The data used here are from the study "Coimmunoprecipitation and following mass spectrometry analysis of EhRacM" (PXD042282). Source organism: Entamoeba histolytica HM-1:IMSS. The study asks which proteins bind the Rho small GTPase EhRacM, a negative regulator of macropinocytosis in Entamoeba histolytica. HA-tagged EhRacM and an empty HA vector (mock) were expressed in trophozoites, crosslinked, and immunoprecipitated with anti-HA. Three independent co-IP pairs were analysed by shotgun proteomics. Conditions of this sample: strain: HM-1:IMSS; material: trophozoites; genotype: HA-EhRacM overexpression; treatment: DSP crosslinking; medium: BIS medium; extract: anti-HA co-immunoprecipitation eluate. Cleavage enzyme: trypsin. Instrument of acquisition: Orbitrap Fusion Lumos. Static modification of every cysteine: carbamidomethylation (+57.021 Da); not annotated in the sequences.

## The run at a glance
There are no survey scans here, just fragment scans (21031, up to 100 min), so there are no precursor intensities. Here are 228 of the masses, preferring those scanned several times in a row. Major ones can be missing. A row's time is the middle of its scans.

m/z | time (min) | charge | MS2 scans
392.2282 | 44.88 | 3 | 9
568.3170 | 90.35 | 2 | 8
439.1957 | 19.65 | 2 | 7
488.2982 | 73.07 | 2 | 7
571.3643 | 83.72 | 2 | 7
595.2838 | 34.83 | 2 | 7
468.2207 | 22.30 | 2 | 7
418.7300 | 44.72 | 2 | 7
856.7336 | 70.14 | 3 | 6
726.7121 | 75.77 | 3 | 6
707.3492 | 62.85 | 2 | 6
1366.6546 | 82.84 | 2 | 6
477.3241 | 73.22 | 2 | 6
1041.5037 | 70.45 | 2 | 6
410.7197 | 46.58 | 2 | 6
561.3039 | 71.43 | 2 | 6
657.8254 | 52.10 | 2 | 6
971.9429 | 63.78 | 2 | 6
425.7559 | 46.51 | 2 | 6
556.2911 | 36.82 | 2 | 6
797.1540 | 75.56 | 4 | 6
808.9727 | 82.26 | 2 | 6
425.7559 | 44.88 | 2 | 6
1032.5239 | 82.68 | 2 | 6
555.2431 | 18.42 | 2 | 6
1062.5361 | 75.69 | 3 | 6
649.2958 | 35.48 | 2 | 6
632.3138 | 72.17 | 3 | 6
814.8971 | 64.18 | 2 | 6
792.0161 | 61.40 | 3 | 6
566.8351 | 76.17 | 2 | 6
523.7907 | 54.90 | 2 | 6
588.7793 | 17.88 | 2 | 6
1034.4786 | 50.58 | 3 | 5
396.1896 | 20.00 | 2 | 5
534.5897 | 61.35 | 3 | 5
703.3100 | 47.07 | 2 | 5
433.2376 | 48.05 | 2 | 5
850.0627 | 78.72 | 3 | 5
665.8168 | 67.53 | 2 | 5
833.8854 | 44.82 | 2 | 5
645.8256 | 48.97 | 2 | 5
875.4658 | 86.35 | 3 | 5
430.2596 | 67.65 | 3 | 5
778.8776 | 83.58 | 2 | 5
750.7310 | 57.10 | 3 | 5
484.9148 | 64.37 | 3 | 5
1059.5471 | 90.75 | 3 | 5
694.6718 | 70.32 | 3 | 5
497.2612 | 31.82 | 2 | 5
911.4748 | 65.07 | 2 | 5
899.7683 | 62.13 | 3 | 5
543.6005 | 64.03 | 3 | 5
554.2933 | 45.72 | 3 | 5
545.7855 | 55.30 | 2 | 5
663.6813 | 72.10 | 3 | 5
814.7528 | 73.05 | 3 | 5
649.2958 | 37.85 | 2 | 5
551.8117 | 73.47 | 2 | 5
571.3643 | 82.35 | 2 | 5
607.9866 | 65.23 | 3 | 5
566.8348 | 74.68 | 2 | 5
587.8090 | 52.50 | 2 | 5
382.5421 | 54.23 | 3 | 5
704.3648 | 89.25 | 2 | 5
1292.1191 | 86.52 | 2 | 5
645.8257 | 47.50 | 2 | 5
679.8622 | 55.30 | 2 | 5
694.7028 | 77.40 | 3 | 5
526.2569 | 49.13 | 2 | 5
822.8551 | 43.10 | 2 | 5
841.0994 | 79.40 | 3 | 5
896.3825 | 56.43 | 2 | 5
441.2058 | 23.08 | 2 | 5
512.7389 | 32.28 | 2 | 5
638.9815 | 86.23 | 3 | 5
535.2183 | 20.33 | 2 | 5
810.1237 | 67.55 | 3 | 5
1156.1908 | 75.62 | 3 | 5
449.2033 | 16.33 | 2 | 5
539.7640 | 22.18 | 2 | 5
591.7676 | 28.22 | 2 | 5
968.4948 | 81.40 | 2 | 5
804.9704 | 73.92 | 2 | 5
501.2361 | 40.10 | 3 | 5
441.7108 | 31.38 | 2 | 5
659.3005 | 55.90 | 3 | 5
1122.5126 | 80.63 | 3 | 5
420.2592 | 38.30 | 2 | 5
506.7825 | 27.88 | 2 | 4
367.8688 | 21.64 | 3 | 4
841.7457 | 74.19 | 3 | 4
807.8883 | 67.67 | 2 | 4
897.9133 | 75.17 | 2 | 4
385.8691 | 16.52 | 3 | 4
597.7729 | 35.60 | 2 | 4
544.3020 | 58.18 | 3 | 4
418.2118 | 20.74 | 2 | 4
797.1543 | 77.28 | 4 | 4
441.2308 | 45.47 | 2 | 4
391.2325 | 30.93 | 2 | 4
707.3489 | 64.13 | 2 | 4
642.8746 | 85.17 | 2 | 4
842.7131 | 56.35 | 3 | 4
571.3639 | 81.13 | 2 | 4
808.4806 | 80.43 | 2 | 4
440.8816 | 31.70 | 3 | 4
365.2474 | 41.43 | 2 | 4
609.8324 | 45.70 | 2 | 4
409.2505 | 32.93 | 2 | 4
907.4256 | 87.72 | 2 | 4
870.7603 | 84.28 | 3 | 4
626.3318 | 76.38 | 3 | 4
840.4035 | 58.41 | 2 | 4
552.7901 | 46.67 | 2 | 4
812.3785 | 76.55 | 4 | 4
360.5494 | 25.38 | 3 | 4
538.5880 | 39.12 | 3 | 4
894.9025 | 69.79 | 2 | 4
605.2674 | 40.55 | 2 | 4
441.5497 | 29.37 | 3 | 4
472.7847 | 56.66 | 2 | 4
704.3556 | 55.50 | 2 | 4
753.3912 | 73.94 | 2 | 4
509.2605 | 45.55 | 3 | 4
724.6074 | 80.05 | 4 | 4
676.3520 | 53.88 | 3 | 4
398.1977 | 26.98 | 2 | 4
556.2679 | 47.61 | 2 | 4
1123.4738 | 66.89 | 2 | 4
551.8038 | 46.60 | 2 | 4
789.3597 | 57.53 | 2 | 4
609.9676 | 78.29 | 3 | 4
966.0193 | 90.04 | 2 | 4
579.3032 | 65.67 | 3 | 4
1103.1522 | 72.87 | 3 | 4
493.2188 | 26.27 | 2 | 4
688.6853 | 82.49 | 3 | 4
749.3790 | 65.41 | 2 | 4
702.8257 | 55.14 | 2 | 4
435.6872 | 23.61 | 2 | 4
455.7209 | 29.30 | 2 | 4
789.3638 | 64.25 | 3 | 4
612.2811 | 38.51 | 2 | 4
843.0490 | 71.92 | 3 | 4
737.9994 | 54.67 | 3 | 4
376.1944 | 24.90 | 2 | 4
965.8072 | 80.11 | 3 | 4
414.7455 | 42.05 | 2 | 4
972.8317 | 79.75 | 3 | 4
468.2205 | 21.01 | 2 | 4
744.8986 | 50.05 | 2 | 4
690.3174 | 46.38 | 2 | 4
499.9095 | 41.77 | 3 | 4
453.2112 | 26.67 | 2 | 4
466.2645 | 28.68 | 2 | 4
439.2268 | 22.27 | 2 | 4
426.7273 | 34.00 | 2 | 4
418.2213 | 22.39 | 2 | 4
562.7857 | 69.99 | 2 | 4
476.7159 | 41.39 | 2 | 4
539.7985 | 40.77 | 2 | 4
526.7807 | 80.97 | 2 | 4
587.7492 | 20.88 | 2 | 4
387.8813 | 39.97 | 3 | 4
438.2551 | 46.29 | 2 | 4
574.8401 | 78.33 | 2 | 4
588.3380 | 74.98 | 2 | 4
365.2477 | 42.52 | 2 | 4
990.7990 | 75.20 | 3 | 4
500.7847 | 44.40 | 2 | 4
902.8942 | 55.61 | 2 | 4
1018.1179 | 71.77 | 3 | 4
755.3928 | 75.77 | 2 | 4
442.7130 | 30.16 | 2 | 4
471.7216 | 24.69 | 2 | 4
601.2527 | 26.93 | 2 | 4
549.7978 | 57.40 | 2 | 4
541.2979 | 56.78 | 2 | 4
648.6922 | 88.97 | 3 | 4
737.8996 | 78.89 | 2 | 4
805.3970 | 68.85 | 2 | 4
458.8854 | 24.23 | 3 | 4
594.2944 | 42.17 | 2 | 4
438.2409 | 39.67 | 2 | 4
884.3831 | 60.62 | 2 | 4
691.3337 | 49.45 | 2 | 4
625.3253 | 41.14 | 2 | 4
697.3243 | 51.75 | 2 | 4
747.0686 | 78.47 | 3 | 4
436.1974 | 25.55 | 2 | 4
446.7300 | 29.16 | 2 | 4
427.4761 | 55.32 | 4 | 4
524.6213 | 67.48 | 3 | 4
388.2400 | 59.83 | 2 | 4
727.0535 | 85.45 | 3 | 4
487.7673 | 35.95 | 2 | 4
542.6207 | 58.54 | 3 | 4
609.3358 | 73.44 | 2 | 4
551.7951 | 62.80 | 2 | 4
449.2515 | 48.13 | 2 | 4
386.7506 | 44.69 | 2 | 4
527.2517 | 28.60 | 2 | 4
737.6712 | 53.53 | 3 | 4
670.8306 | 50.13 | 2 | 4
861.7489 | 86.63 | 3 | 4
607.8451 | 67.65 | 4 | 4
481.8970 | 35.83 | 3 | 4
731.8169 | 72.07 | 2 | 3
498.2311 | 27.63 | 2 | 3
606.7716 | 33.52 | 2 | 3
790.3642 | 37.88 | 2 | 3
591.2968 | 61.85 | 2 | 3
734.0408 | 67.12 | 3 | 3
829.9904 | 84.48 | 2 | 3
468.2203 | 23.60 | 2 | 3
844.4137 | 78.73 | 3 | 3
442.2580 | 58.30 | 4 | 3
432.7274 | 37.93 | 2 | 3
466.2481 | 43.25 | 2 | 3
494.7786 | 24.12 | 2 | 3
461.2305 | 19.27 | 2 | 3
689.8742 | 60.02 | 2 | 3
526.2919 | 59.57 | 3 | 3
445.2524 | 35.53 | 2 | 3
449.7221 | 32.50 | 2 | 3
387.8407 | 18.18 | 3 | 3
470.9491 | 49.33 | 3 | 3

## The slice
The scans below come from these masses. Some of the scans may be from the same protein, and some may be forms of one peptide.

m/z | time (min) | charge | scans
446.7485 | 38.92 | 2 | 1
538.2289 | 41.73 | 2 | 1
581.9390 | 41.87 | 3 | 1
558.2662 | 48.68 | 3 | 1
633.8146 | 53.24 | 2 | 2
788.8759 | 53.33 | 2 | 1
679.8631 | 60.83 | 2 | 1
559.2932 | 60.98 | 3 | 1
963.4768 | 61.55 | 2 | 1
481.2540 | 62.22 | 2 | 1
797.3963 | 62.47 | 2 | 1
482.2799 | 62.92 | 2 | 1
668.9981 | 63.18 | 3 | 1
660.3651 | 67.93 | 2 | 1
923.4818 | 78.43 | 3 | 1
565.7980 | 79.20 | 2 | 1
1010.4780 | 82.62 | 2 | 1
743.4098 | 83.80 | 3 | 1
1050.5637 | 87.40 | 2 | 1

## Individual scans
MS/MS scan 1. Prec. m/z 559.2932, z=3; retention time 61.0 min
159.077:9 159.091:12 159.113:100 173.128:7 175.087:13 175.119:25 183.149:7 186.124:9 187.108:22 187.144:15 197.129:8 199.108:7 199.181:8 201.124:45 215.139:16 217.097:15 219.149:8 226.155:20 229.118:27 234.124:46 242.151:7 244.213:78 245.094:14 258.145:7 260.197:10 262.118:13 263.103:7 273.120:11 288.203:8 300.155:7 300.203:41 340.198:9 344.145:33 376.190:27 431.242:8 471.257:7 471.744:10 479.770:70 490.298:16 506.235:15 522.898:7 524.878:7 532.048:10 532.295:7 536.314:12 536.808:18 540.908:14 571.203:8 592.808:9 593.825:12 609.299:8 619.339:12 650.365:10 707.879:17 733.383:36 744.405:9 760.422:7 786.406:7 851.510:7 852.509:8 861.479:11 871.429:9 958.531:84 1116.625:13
Rank 1: NFDIDIPKNETLTR [near certain, 99%]
Ions assigned: 175.119 y1 | 186.124 y3-18^2 | 234.124 a2 | 245.094 b2-17 | 262.118 b2 | 340.198 PKN internal | 344.145 DID internal | 431.242 y7^2 | 471.257 y8-17^2 | 479.770 y8^2 | 490.298 y4 | 536.314 y9^2 | 593.825 y10^2 | 619.339 y5 | 650.365 y11^2 | 707.879 y12^2 | 733.383 y6 | 861.479 y7 | 958.531 y8

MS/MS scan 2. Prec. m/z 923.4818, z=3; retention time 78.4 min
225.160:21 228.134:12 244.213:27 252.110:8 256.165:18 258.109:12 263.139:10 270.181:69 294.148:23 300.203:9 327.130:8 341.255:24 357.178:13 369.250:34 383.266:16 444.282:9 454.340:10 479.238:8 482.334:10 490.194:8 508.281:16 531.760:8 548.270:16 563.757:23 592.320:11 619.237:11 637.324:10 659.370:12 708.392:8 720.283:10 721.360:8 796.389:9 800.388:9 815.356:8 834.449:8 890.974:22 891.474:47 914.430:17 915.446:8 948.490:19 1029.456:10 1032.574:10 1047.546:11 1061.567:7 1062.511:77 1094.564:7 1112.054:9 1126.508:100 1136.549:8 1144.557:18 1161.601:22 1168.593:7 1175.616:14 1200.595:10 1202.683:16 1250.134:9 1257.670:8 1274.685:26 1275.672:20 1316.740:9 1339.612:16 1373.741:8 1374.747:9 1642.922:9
Rank 1: LGVVLNELLNHNINVPDNYETLM(ox)K [near certain, 99%]
Ions assigned: 256.165 GVV internal | 270.181 b3 | 294.148 y2 | 327.130 PDN internal | 341.255 a4 | 357.178 LNE internal | 369.250 b4 | 444.282 y4-64 | 454.340 a5 | 479.238 LNHN internal | 482.334 b5 | 490.194 PDNY internal | 508.281 y4 | 531.760 y9-64^2 | 563.757 y9^2 | 619.237 PDNYE internal | 637.324 y5 | 708.392 b7-17 | 720.283 PDNYET internal | 800.388 y6 | 914.430 y7 | 1029.456 y8 | 1062.511 y9-64 | 1126.508 y9 | 1168.593 y20-64^2 | 1200.595 y20^2 | 1202.683 b11 | 1250.134 y21^2 | 1316.740 b12 | 1339.612 y11 | 1642.922 b15

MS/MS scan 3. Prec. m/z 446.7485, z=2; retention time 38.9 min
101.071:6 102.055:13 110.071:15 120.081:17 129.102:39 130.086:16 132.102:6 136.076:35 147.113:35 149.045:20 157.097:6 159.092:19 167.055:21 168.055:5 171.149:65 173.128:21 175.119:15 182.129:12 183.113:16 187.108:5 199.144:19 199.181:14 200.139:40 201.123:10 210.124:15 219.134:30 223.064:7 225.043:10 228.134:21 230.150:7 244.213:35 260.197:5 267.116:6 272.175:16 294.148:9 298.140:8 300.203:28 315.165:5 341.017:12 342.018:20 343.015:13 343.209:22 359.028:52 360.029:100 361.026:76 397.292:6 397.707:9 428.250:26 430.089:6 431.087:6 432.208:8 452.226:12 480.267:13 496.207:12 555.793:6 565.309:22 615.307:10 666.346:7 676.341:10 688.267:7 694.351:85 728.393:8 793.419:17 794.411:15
Rank 1: VVELYNR [near certain, 99%]
Ions assigned: 102.055 immonium E | 136.076 immonium Y | 171.149 a2 | 175.119 y1 | 199.144 b2 | 452.226 y3 | 565.309 y4 | 676.341 y5-18 | 694.351 y5 | 793.419 y6

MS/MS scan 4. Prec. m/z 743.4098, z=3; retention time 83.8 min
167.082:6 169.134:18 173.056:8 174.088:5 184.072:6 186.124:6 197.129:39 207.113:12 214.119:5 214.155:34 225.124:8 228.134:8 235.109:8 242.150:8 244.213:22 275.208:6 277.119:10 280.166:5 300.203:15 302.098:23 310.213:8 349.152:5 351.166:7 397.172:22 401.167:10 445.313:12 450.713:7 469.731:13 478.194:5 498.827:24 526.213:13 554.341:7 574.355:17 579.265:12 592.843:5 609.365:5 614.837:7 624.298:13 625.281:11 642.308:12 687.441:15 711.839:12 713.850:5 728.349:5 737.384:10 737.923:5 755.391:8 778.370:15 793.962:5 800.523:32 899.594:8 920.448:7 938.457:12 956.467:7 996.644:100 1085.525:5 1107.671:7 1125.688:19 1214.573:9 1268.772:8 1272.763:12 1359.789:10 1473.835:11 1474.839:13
Rank 1: QIGDEVINSFEPVLIEGLKK [near certain, 99%]
Ions assigned: 169.134 PV-28 internal | 173.056 GD internal | 197.129 PV internal | 207.113 SF-28 internal | 214.155 a2 | 225.124 b2-17 | 228.134 IN internal | 235.109 SF internal | 242.150 b2 | 275.208 y2 | 277.119 FE internal | 302.098 GDE internal | 310.213 PVL internal | 349.152 NSF internal | 397.172 b4-17 | 401.167 GDEV internal | 445.313 y4 | 478.194 NSFE internal | 498.827 y9^2 | 526.213 b5-17 | 554.341 y10-18^2 | 574.355 y5 | 609.365 PVLIEG internal | 624.298 b6-18 | 625.281 b6-17 | 642.308 b6 | 687.441 y6 | 737.384 b7-18 | 755.391 b7 | 793.962 y14^2 | 800.523 y7 | 899.594 y8 | 938.457 b9-18 | 956.467 b9 | 996.644 y9 | 1085.525 b10-18 | 1107.671 y10-18 | 1125.688 y10 | 1214.573 b11-18 | 1272.763 y11 | 1359.789 y12 | 1473.835 y13 | 1474.839 y13+i

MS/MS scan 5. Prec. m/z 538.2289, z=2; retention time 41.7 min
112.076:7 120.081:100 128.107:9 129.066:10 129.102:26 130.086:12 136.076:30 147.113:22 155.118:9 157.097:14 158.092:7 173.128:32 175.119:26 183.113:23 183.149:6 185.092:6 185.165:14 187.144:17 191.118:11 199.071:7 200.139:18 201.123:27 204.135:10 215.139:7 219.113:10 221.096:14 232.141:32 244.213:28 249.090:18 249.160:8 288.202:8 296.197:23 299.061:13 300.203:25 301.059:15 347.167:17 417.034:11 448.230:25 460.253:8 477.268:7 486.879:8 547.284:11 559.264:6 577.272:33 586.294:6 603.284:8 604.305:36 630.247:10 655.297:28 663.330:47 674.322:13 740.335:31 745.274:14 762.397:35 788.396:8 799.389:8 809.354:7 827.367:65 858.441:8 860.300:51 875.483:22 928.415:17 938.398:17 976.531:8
Rank 1: M(ox)TSYESWR [near certain, 99%]
Ions assigned: 136.076 immonium Y | 158.092 y1-17 | 175.119 y1 | 185.092 b2-64 | 221.096 a2 | 249.090 b2 | 448.230 y3 | 559.264 y4-18 | 577.272 y4 | 740.335 y5 | 809.354 y6-18 | 827.367 y6 | 928.415 y7

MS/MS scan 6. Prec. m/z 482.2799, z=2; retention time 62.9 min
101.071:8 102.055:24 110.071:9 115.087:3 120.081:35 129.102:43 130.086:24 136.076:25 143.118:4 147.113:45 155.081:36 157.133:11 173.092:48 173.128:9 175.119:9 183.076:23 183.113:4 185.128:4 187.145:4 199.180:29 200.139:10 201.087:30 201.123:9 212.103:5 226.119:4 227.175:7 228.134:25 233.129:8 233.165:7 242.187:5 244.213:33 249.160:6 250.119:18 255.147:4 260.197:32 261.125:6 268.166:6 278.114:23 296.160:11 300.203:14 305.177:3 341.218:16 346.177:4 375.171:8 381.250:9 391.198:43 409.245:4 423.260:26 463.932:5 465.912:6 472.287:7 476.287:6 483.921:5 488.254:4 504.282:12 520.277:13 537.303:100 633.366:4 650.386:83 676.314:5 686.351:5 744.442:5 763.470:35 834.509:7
Rank 1: EALINYLK [near certain, 99%]
Ions assigned: 102.055 a1 | 129.102 y1-18 | 130.086 y1-17 | 136.076 immonium Y | 147.113 y1 | 157.133 AL-28 internal | 173.092 a2 | 183.076 b2-18 | 185.128 AL internal | 199.180 LI-28 internal | 200.139 IN-28 internal | 201.087 b2 | 227.175 LI internal | 228.134 IN internal | 242.187 y2-18 | 250.119 NY-28 internal | 260.197 y2 | 278.114 NY internal | 296.160 b3-18 | 341.218 LIN internal | 391.198 INY internal | 409.245 b4-18 | 423.260 y3 | 504.282 LINY internal | 520.277 y4-17 | 537.303 y4 | 633.366 y5-17 | 650.386 y5 | 686.351 b6-18 | 763.470 y6 | 834.509 y7

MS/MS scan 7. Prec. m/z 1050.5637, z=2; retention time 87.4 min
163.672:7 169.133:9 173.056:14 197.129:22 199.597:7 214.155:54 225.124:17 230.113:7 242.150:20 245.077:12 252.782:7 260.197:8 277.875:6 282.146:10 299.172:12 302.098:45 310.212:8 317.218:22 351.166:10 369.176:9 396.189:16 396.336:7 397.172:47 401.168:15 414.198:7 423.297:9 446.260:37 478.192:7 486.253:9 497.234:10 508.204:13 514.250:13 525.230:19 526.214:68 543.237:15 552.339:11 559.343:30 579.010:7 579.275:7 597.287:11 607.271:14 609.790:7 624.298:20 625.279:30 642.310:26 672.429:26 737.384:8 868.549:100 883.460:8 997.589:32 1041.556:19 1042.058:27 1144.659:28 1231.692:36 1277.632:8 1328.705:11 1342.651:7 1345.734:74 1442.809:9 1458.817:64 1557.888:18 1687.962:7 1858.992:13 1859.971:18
Relative to scan 4, this peptide measures about 128.09 Da lighter. The peaks in common include that scan's b2 and b6. Shifted by that mass: scan 4's y4 to 317.218 (y3 here), y5 to 446.260 (y4 here), y6 to 559.343 (y5 here), y7 to 672.429 (y6 here), y9 to 868.549 (y8 here).
Rank 1: QIGDEVINSFEPVLIEGLK [near certain, 99%]
Ions assigned: 169.133 PV-28 internal | 173.056 GD internal | 197.129 PV internal | 214.155 a2 | 225.124 b2-17 | 242.150 b2 | 245.077 DE internal | 260.197 y2 | 282.146 b3-17 | 299.172 b3 | 302.098 GDE internal | 310.212 PVL internal | 317.218 y3 | 396.189 b4-18 | 397.172 b4-17 | 401.168 GDEV internal | 414.198 b4 | 423.297 PVLI internal | 446.260 y4 | 478.192 NSFE internal | 525.230 b5-18 | 526.214 b5-17 | 543.237 b5 | 552.339 PVLIE internal | 559.343 y5 | 624.298 b6-18 | 625.279 b6-17 | 642.310 b6 | 672.429 y6 | 737.384 b7-18 | 868.549 y8 | 997.589 y9 | 1041.556 prec-18^2 | 1042.058 prec-17^2 | 1144.659 y10 | 1231.692 y11 | 1328.705 y12-17 | 1345.734 y12 | 1458.817 y13 | 1557.888 y14 | 1858.992 y17

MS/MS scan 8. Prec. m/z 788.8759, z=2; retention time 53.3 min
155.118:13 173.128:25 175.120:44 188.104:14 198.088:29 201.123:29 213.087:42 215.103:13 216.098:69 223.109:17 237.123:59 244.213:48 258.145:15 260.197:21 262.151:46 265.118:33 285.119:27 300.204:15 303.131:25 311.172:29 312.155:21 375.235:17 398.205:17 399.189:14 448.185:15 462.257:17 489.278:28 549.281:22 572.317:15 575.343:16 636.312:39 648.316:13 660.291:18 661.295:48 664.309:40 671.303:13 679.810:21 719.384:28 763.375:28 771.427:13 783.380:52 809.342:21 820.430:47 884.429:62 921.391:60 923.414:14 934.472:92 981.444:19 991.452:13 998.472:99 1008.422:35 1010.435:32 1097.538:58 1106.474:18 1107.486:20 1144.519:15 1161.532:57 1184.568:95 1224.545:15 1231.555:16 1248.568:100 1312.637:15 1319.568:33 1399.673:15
Rank 1: ISQSYNTFM(ox)NLSR [near certain, 99%]
Ions assigned: 173.128 a2 | 175.120 y1 | 201.123 b2 | 262.151 y2 | 285.119 SQS-18 internal | 303.131 SQS internal | 311.172 b3-18 | 312.155 b3-17 | 375.235 y3 | 398.205 b4-18 | 399.189 b4-17 | 489.278 y4 | 572.317 y5-64 | 636.312 y5 | 679.810 y11-18^2 | 719.384 y6-64 | 783.380 y6 | 820.430 y7-64 | 884.429 y7 | 934.472 y8-64 | 981.444 y8-17 | 998.472 y8 | 1097.538 y9-64 | 1144.519 y9-17 | 1161.532 y9 | 1184.568 y10-64 | 1248.568 y10
Likely also present: VGTPDVSCVDLTCR (2+, m/z 789.87): 258.145 b3 | 549.281 y4 | 664.309 y5 | 763.375 y6 | 1010.435 y8

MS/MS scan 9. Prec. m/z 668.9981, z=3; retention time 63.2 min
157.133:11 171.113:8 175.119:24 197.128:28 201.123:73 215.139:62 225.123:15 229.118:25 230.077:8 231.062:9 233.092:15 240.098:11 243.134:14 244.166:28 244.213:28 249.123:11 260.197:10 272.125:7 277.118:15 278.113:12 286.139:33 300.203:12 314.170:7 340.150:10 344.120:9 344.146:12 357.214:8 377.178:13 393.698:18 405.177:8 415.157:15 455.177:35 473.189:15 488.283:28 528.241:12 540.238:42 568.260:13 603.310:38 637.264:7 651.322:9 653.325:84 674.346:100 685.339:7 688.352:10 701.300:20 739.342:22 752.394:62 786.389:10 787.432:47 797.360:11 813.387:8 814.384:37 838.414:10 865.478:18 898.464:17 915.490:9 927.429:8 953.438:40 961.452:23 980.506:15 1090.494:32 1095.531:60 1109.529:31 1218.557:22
Rank 1: YNQTHGIFEQLADNNIK [near certain, 99%]
Ions assigned: 260.197 y2 | 278.113 b2 | 344.120 DNN internal | 357.214 y3-17 | 405.177 FEQ internal | 415.157 ADNN internal | 488.283 y4 | 603.310 y5 | 674.346 y6 | 701.300 b6 | 786.389 a7 | 787.432 y7 | 797.360 b7-17 | 814.384 b7 | 898.464 y8-17 | 915.490 y8 | 961.452 b8 | 1090.494 b9 | 1218.557 b10
Likely also present: DIGVDVSTCFPK (2+, m/z 669.33): 229.118 b2 | 244.166 y2 | 286.139 b3 | 739.342 y6 | 838.414 y7 | 953.438 y8 | 1109.529 y10

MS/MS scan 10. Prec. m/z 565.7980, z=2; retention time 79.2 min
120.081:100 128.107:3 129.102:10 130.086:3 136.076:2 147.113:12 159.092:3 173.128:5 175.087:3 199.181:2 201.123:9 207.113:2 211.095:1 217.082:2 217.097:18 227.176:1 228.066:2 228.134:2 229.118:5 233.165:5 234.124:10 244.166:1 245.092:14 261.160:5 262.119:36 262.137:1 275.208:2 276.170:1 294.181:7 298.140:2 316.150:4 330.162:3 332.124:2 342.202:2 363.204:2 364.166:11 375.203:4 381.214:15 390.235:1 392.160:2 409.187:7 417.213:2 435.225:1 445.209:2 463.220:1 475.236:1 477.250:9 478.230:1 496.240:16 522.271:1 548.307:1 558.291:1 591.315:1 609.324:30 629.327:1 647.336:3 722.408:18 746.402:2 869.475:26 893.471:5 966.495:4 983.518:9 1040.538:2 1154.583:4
Rank 1: FNFLIDSFK [near certain, 99%]
Ions assigned: 120.081 immonium F | 129.102 y1-18 | 130.086 y1-17 | 147.113 y1 | 199.181 LI-28 internal | 201.123 ID-28 internal | 227.176 LI internal | 229.118 ID internal | 233.165 FL-28 internal | 234.124 a2 | 245.092 b2-17 | 261.160 FL internal | 262.119 b2 | 276.170 y2-18 | 294.181 y2 | 298.140 IDS-18 internal | 316.150 IDS internal | 342.202 LID internal | 363.204 y3-18 | 375.203 NFL internal | 381.214 y3 | 392.160 b3-17 | 409.187 b3 | 463.220 IDSF internal | 478.230 y4-18 | 496.240 y4 | 522.271 b4 | 591.315 y5-18 | 609.324 y5 | 722.408 y6 | 869.475 y7 | 966.495 y8-17 | 983.518 y8

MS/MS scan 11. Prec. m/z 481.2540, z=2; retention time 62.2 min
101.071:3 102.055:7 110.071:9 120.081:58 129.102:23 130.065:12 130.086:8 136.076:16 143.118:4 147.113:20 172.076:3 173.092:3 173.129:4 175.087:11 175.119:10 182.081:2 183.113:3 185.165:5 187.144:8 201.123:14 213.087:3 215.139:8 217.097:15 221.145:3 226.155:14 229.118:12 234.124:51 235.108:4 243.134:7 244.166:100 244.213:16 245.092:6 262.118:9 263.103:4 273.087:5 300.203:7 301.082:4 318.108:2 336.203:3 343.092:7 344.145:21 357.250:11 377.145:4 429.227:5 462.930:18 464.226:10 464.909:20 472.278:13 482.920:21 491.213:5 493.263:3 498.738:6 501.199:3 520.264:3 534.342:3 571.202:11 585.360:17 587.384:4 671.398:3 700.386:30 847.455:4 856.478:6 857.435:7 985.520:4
Relative to scan 1, the neutral mass is about 714.36 Da lighter. The peaks in common include scan 1's b2. Shifted by that mass: that scan's y7 to 147.113 (y1 here), y8 to 244.166 (y2 here).
Rank 1: NFDIDIPK [near certain, 99%]
Ions assigned: 120.081 immonium F | 129.102 y1-18 | 130.086 y1-17 | 147.113 y1 | 201.123 DI-28 internal | 226.155 y2-18 | 229.118 DI internal | 234.124 a2 | 235.108 FD-28 internal | 244.166 y2 | 245.092 b2-17 | 262.118 b2 | 263.103 FD internal | 344.145 DID internal | 357.250 y3 | 377.145 b3 | 472.278 y4 | 491.213 FDID internal | 585.360 y5 | 700.386 y6 | 847.455 y7

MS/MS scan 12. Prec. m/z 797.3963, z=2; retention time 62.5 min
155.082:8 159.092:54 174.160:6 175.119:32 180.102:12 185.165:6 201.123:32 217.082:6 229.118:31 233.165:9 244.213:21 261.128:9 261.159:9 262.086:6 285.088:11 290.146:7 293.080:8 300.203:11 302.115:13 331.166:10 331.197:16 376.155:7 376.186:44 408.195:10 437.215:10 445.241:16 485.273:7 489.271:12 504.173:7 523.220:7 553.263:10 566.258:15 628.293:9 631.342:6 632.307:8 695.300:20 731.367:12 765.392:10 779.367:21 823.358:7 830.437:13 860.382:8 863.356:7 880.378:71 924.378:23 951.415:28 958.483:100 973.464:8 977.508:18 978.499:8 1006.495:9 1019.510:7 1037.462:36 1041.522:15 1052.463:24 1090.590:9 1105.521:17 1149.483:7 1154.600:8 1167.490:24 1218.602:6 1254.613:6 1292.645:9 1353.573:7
Rank 1: DIFLM(ox)PTESVNPSK [near certain, 99%]
Ions assigned: 201.123 a2 | 229.118 b2 | 331.197 y3 | 376.186 b3 | 408.195 FLM(ox) internal | 445.241 y4 | 489.271 b4 | 553.263 y10^2 | 628.293 PTESVN internal | 631.342 y6 | 731.367 y13-17^2 | 765.392 prec-64^2 | 958.483 y9 | 1041.522 y10-64 | 1105.521 y10 | 1154.600 y11-64 | 1218.602 y11

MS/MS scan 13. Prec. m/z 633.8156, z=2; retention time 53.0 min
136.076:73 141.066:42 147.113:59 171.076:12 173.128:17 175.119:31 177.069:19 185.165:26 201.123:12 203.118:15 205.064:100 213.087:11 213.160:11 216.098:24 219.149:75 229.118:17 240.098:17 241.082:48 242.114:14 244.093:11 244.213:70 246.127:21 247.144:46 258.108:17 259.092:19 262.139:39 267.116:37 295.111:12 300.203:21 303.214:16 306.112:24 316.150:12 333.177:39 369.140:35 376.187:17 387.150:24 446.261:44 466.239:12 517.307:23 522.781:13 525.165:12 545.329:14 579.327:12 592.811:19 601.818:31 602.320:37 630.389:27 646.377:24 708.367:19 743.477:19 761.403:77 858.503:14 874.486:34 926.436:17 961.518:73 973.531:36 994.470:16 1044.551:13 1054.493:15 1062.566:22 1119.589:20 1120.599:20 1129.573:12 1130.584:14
Rank 1: M(ox)GTSIDTVLADK [near certain, 99%]
Ions assigned: 141.066 b2-64 | 147.113 y1 | 177.069 a2 | 205.064 b2 | 242.114 b3-64 | 262.139 y2 | 306.112 b3 | 316.150 y3-17 | 333.177 y3 | 446.261 y4 | 522.781 y10-18^2 | 545.329 y5 | 601.818 prec-64^2 | 602.320 prec-64^2+i | 646.377 y6 | 761.403 y7 | 874.486 y8 | 961.518 y9 | 1044.551 y10-18 | 1062.566 y10 | 1119.589 y11 | 1120.599 y11+i

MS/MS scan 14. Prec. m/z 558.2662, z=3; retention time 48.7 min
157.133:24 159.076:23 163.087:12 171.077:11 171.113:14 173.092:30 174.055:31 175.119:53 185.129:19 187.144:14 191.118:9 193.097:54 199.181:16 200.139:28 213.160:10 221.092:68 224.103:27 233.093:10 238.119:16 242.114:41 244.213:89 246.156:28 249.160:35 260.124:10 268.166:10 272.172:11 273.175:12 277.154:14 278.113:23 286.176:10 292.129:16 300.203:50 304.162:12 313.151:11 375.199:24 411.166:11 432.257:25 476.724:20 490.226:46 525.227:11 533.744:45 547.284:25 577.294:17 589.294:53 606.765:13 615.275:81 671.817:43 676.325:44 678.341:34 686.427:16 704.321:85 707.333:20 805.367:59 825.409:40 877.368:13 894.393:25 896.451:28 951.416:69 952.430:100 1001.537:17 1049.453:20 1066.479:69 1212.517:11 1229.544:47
Rank 1: ASTALYNFEEDKER [near certain, 99%]
Ions assigned: 157.133 AL-28 internal | 159.076 b2 | 173.092 TA internal | 175.119 y1 | 185.129 AL internal | 242.114 b3-18 | 249.160 LY-28 internal | 260.124 b3 | 268.166 TAL-18 internal | 277.154 LY internal | 278.113 YN internal | 286.176 TAL internal | 304.162 y2 | 313.151 b4-18 | 432.257 y3 | 476.724 y7^2 | 525.227 y8-17^2 | 533.744 y8^2 | 547.284 y4 | 589.294 b6-18 | 606.765 y9-17^2 | 615.275 y9^2 | 671.817 y10^2 | 676.325 y5 | 704.321 b7-17 | 707.333 y11^2 | 805.367 y6 | 952.430 y7 | 1049.453 y8-17 | 1066.479 y8 | 1212.517 y9-17 | 1229.544 y9

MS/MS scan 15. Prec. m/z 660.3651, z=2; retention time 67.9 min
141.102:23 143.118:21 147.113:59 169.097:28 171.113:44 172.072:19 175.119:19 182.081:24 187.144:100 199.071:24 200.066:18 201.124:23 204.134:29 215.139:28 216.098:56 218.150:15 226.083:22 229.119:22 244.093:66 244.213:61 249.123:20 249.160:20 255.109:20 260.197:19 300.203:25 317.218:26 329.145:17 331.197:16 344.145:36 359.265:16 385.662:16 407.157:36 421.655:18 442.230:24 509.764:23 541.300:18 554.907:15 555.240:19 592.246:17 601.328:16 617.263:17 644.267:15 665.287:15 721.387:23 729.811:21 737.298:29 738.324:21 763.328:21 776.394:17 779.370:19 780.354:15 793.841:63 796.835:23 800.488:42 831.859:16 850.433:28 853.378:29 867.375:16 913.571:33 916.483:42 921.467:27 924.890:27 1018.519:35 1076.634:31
Rank 1: NEYINDVLVIK [near certain, 99%]
Ions assigned: 147.113 y1 | 216.098 a2 | 226.083 b2-18 | 244.093 b2 | 260.197 y2 | 329.145 NDV internal | 359.265 y3 | 407.157 b3 | 442.230 INDV internal | 617.263 b5-17 | 800.488 y7 | 913.571 y8 | 1076.634 y9

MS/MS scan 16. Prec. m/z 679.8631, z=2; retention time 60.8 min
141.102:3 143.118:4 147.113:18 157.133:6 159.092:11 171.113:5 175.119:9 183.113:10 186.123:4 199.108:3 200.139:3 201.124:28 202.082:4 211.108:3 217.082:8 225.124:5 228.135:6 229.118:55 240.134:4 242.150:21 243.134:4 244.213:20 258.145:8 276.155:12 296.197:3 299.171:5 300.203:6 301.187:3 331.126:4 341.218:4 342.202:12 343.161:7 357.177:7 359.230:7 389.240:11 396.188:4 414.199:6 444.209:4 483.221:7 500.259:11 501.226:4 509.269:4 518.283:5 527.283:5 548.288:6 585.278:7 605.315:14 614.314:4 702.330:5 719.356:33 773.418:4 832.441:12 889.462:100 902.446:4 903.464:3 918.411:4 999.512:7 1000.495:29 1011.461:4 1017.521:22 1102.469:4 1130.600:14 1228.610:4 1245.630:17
Rank 1: IDLQGINSEIEK [near certain, 99%]
Ions assigned: 143.118 GI-28 internal | 147.113 y1 | 171.113 GI internal | 200.139 IN-28 internal | 201.124 a2 | 202.082 NS internal | 211.108 b2-18 | 217.082 SE internal | 225.124 EI-18 internal | 228.135 IN internal | 229.118 b2 | 242.150 LQ internal | 243.134 EI internal | 258.145 y2-18 | 276.155 y2 | 299.171 LQG internal | 331.126 NSE internal | 342.202 b3 | 357.177 DLQ internal | 389.240 y3 | 414.199 DLQG internal | 444.209 INSE internal | 500.259 y9-18^2 | 509.269 y9^2 | 518.283 y4 | 527.283 b5 | 605.315 y5 | 614.314 y11-18^2 | 702.330 y6-17 | 719.356 y6 | 832.441 y7 | 889.462 y8 | 999.512 y9-18 | 1000.495 y9-17 | 1017.521 y9 | 1130.600 y10 | 1228.610 y11-17 | 1245.630 y11

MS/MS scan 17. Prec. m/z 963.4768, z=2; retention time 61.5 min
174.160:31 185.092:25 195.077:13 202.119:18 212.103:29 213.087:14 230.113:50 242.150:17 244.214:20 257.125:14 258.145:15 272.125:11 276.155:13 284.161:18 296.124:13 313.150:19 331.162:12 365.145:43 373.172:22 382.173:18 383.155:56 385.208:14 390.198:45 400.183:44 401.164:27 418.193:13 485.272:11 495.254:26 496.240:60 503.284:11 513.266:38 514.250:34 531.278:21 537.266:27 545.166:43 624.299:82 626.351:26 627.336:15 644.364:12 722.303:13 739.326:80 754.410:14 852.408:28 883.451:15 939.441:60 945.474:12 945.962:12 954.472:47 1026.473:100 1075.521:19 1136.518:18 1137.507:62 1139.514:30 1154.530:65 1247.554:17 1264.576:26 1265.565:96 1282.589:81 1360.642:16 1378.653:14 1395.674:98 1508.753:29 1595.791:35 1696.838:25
Rank 1: QTTSLLQQSSIDSFNEK [near certain, 99%]
Ions assigned: 202.119 a2 | 212.103 b2-18 | 213.087 b2-17 | 230.113 b2 | 242.150 LQ internal | 257.125 QQ internal | 258.145 y2-18 | 276.155 y2 | 313.150 b3-18 | 331.162 b3 | 373.172 y3-17 | 390.198 y3 | 400.183 b4-18 | 401.164 b4-17 | 418.193 b4 | 503.284 a5 | 513.266 b5-18 | 514.250 b5-17 | 531.278 b5 | 537.266 y4 | 624.299 y5 | 626.351 b6-18 | 627.336 b6-17 | 644.364 b6 | 722.303 y6-17 | 739.326 y6 | 754.410 b7-18 | 852.408 y7 | 883.451 b8-17 | 939.441 y8 | 954.472 prec-18^2 | 1026.473 y9 | 1136.518 y10-18 | 1137.507 y10-17 | 1154.530 y10 | 1264.576 y11-18 | 1265.565 y11-17 | 1282.589 y11 | 1378.653 y12-17 | 1395.674 y12 | 1508.753 y13 | 1595.791 y14 | 1696.838 y15

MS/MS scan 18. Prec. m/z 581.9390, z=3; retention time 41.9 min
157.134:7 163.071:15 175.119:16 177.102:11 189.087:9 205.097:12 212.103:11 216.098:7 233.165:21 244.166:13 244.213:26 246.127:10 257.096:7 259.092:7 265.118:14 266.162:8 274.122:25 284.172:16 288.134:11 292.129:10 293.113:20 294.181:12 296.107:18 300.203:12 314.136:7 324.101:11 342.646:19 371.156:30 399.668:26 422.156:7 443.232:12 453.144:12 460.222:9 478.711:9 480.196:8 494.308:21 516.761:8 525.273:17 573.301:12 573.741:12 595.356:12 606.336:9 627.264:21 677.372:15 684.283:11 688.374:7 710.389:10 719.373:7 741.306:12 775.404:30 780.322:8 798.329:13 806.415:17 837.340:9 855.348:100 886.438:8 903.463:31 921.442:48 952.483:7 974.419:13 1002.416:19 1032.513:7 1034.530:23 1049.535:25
Rank 1: ICYEEPNQDTPLHK [near certain, 99%]
Ions assigned: 246.127 a2 | 266.162 y2-18 | 274.122 b2 | 284.172 y2 | 494.308 y4 | 516.761 y9-17^2 | 525.273 y9^2 | 595.356 y5 | 710.389 y6 | 952.483 y8 | 1032.513 y9-17 | 1049.535 y9

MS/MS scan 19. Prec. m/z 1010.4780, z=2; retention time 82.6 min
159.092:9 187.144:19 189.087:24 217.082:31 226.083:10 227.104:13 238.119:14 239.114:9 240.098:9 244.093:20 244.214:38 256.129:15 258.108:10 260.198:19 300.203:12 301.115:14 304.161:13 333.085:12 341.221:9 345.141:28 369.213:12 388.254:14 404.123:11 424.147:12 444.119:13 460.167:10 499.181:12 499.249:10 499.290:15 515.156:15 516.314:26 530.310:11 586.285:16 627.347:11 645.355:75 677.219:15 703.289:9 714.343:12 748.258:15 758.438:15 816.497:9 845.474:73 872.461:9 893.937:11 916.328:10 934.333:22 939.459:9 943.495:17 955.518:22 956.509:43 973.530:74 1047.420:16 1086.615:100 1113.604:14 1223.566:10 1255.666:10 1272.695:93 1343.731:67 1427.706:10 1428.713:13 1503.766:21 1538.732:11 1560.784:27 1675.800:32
Rank 1: SEQDGCAWIQSIEQQLK [near certain, 99%]
Ions assigned: 159.092 immonium W | 189.087 a2 | 217.082 b2 | 240.098 EQ-18 internal | 244.093 QD internal | 258.108 EQ internal | 260.198 y2 | 301.115 QDG internal | 333.085 DGC internal | 345.141 b3 | 388.254 y3 | 404.123 DGCA internal | 460.167 b4 | 499.181 b5-18 | 499.249 IEQQ internal | 499.290 y4-17 | 516.314 y4 | 627.347 y5-18 | 645.355 y5 | 677.219 b6 | 748.258 b7 | 758.438 y6 | 845.474 y7 | 916.328 b8-18 | 934.333 b8 | 955.518 y8-18 | 956.509 y8-17 | 973.530 y8 | 1047.420 b9 | 1086.615 y9 | 1255.666 y10-17 | 1272.695 y10 | 1343.731 y11 | 1503.766 y12 | 1560.784 y13 | 1675.800 y14

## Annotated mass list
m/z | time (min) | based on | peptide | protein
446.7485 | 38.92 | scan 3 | VVELYNR | Uncharacterized protein (C4LV38)
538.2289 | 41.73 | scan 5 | M(ox)TSYESWR | Uncharacterized protein (C4LV38)
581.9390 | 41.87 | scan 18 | ICYEEPNQDTPLHK | Uncharacterized protein (C4LV38)
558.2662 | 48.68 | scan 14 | ASTALYNFEEDKER | Uncharacterized protein (C4LV38)
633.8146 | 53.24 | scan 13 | M(ox)GTSIDTVLADK | Uncharacterized protein (C4LV38)
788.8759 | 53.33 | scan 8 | ISQSYNTFM(ox)NLSR | Uncharacterized protein (C4LV38)
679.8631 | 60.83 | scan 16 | IDLQGINSEIEK | Uncharacterized protein (C4LV38)
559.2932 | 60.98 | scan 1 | NFDIDIPKNETLTR | Uncharacterized protein (C4LV38)
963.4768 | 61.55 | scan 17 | QTTSLLQQSSIDSFNEK | Uncharacterized protein (C4LV38)
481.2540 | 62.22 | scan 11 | NFDIDIPK | Uncharacterized protein (C4LV38)
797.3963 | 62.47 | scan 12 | DIFLM(ox)PTESVNPSK | Uncharacterized protein (C4LV38)
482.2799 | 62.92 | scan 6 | EALINYLK | Uncharacterized protein (C4LV38)
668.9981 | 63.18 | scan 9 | YNQTHGIFEQLADNNIK | Uncharacterized protein (C4LV38)
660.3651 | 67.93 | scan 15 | NEYINDVLVIK | Uncharacterized protein (C4LV38)
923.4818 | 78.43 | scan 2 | LGVVLNELLNHNINVPDNYETLM(ox)K | Uncharacterized protein (C4LV38)
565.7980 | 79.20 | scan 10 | FNFLIDSFK | Uncharacterized protein (C4LV38)
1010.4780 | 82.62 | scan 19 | SEQDGCAWIQSIEQQLK | Uncharacterized protein (C4LV38)
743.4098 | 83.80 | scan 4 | QIGDEVINSFEPVLIEGLKK | Uncharacterized protein (C4LV38)
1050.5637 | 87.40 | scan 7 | QIGDEVINSFEPVLIEGLK | Uncharacterized protein (C4LV38)

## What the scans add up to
- Scans 1, 2, 3, 4, 5, 6, 7, 8, 9, 10, 11, 12, 13, 14, 15, 16, 17, 18 and 19: 19 peptides of Uncharacterized protein (EHI_182570, C4LV38). These scans cover residues 11-19, 70-81, 85-109, 139-155, 164-171, 221-234, 250-283, 289-301, 362-390, 397-404, 470-493, 514-534 and 577-593 of its 600 residues.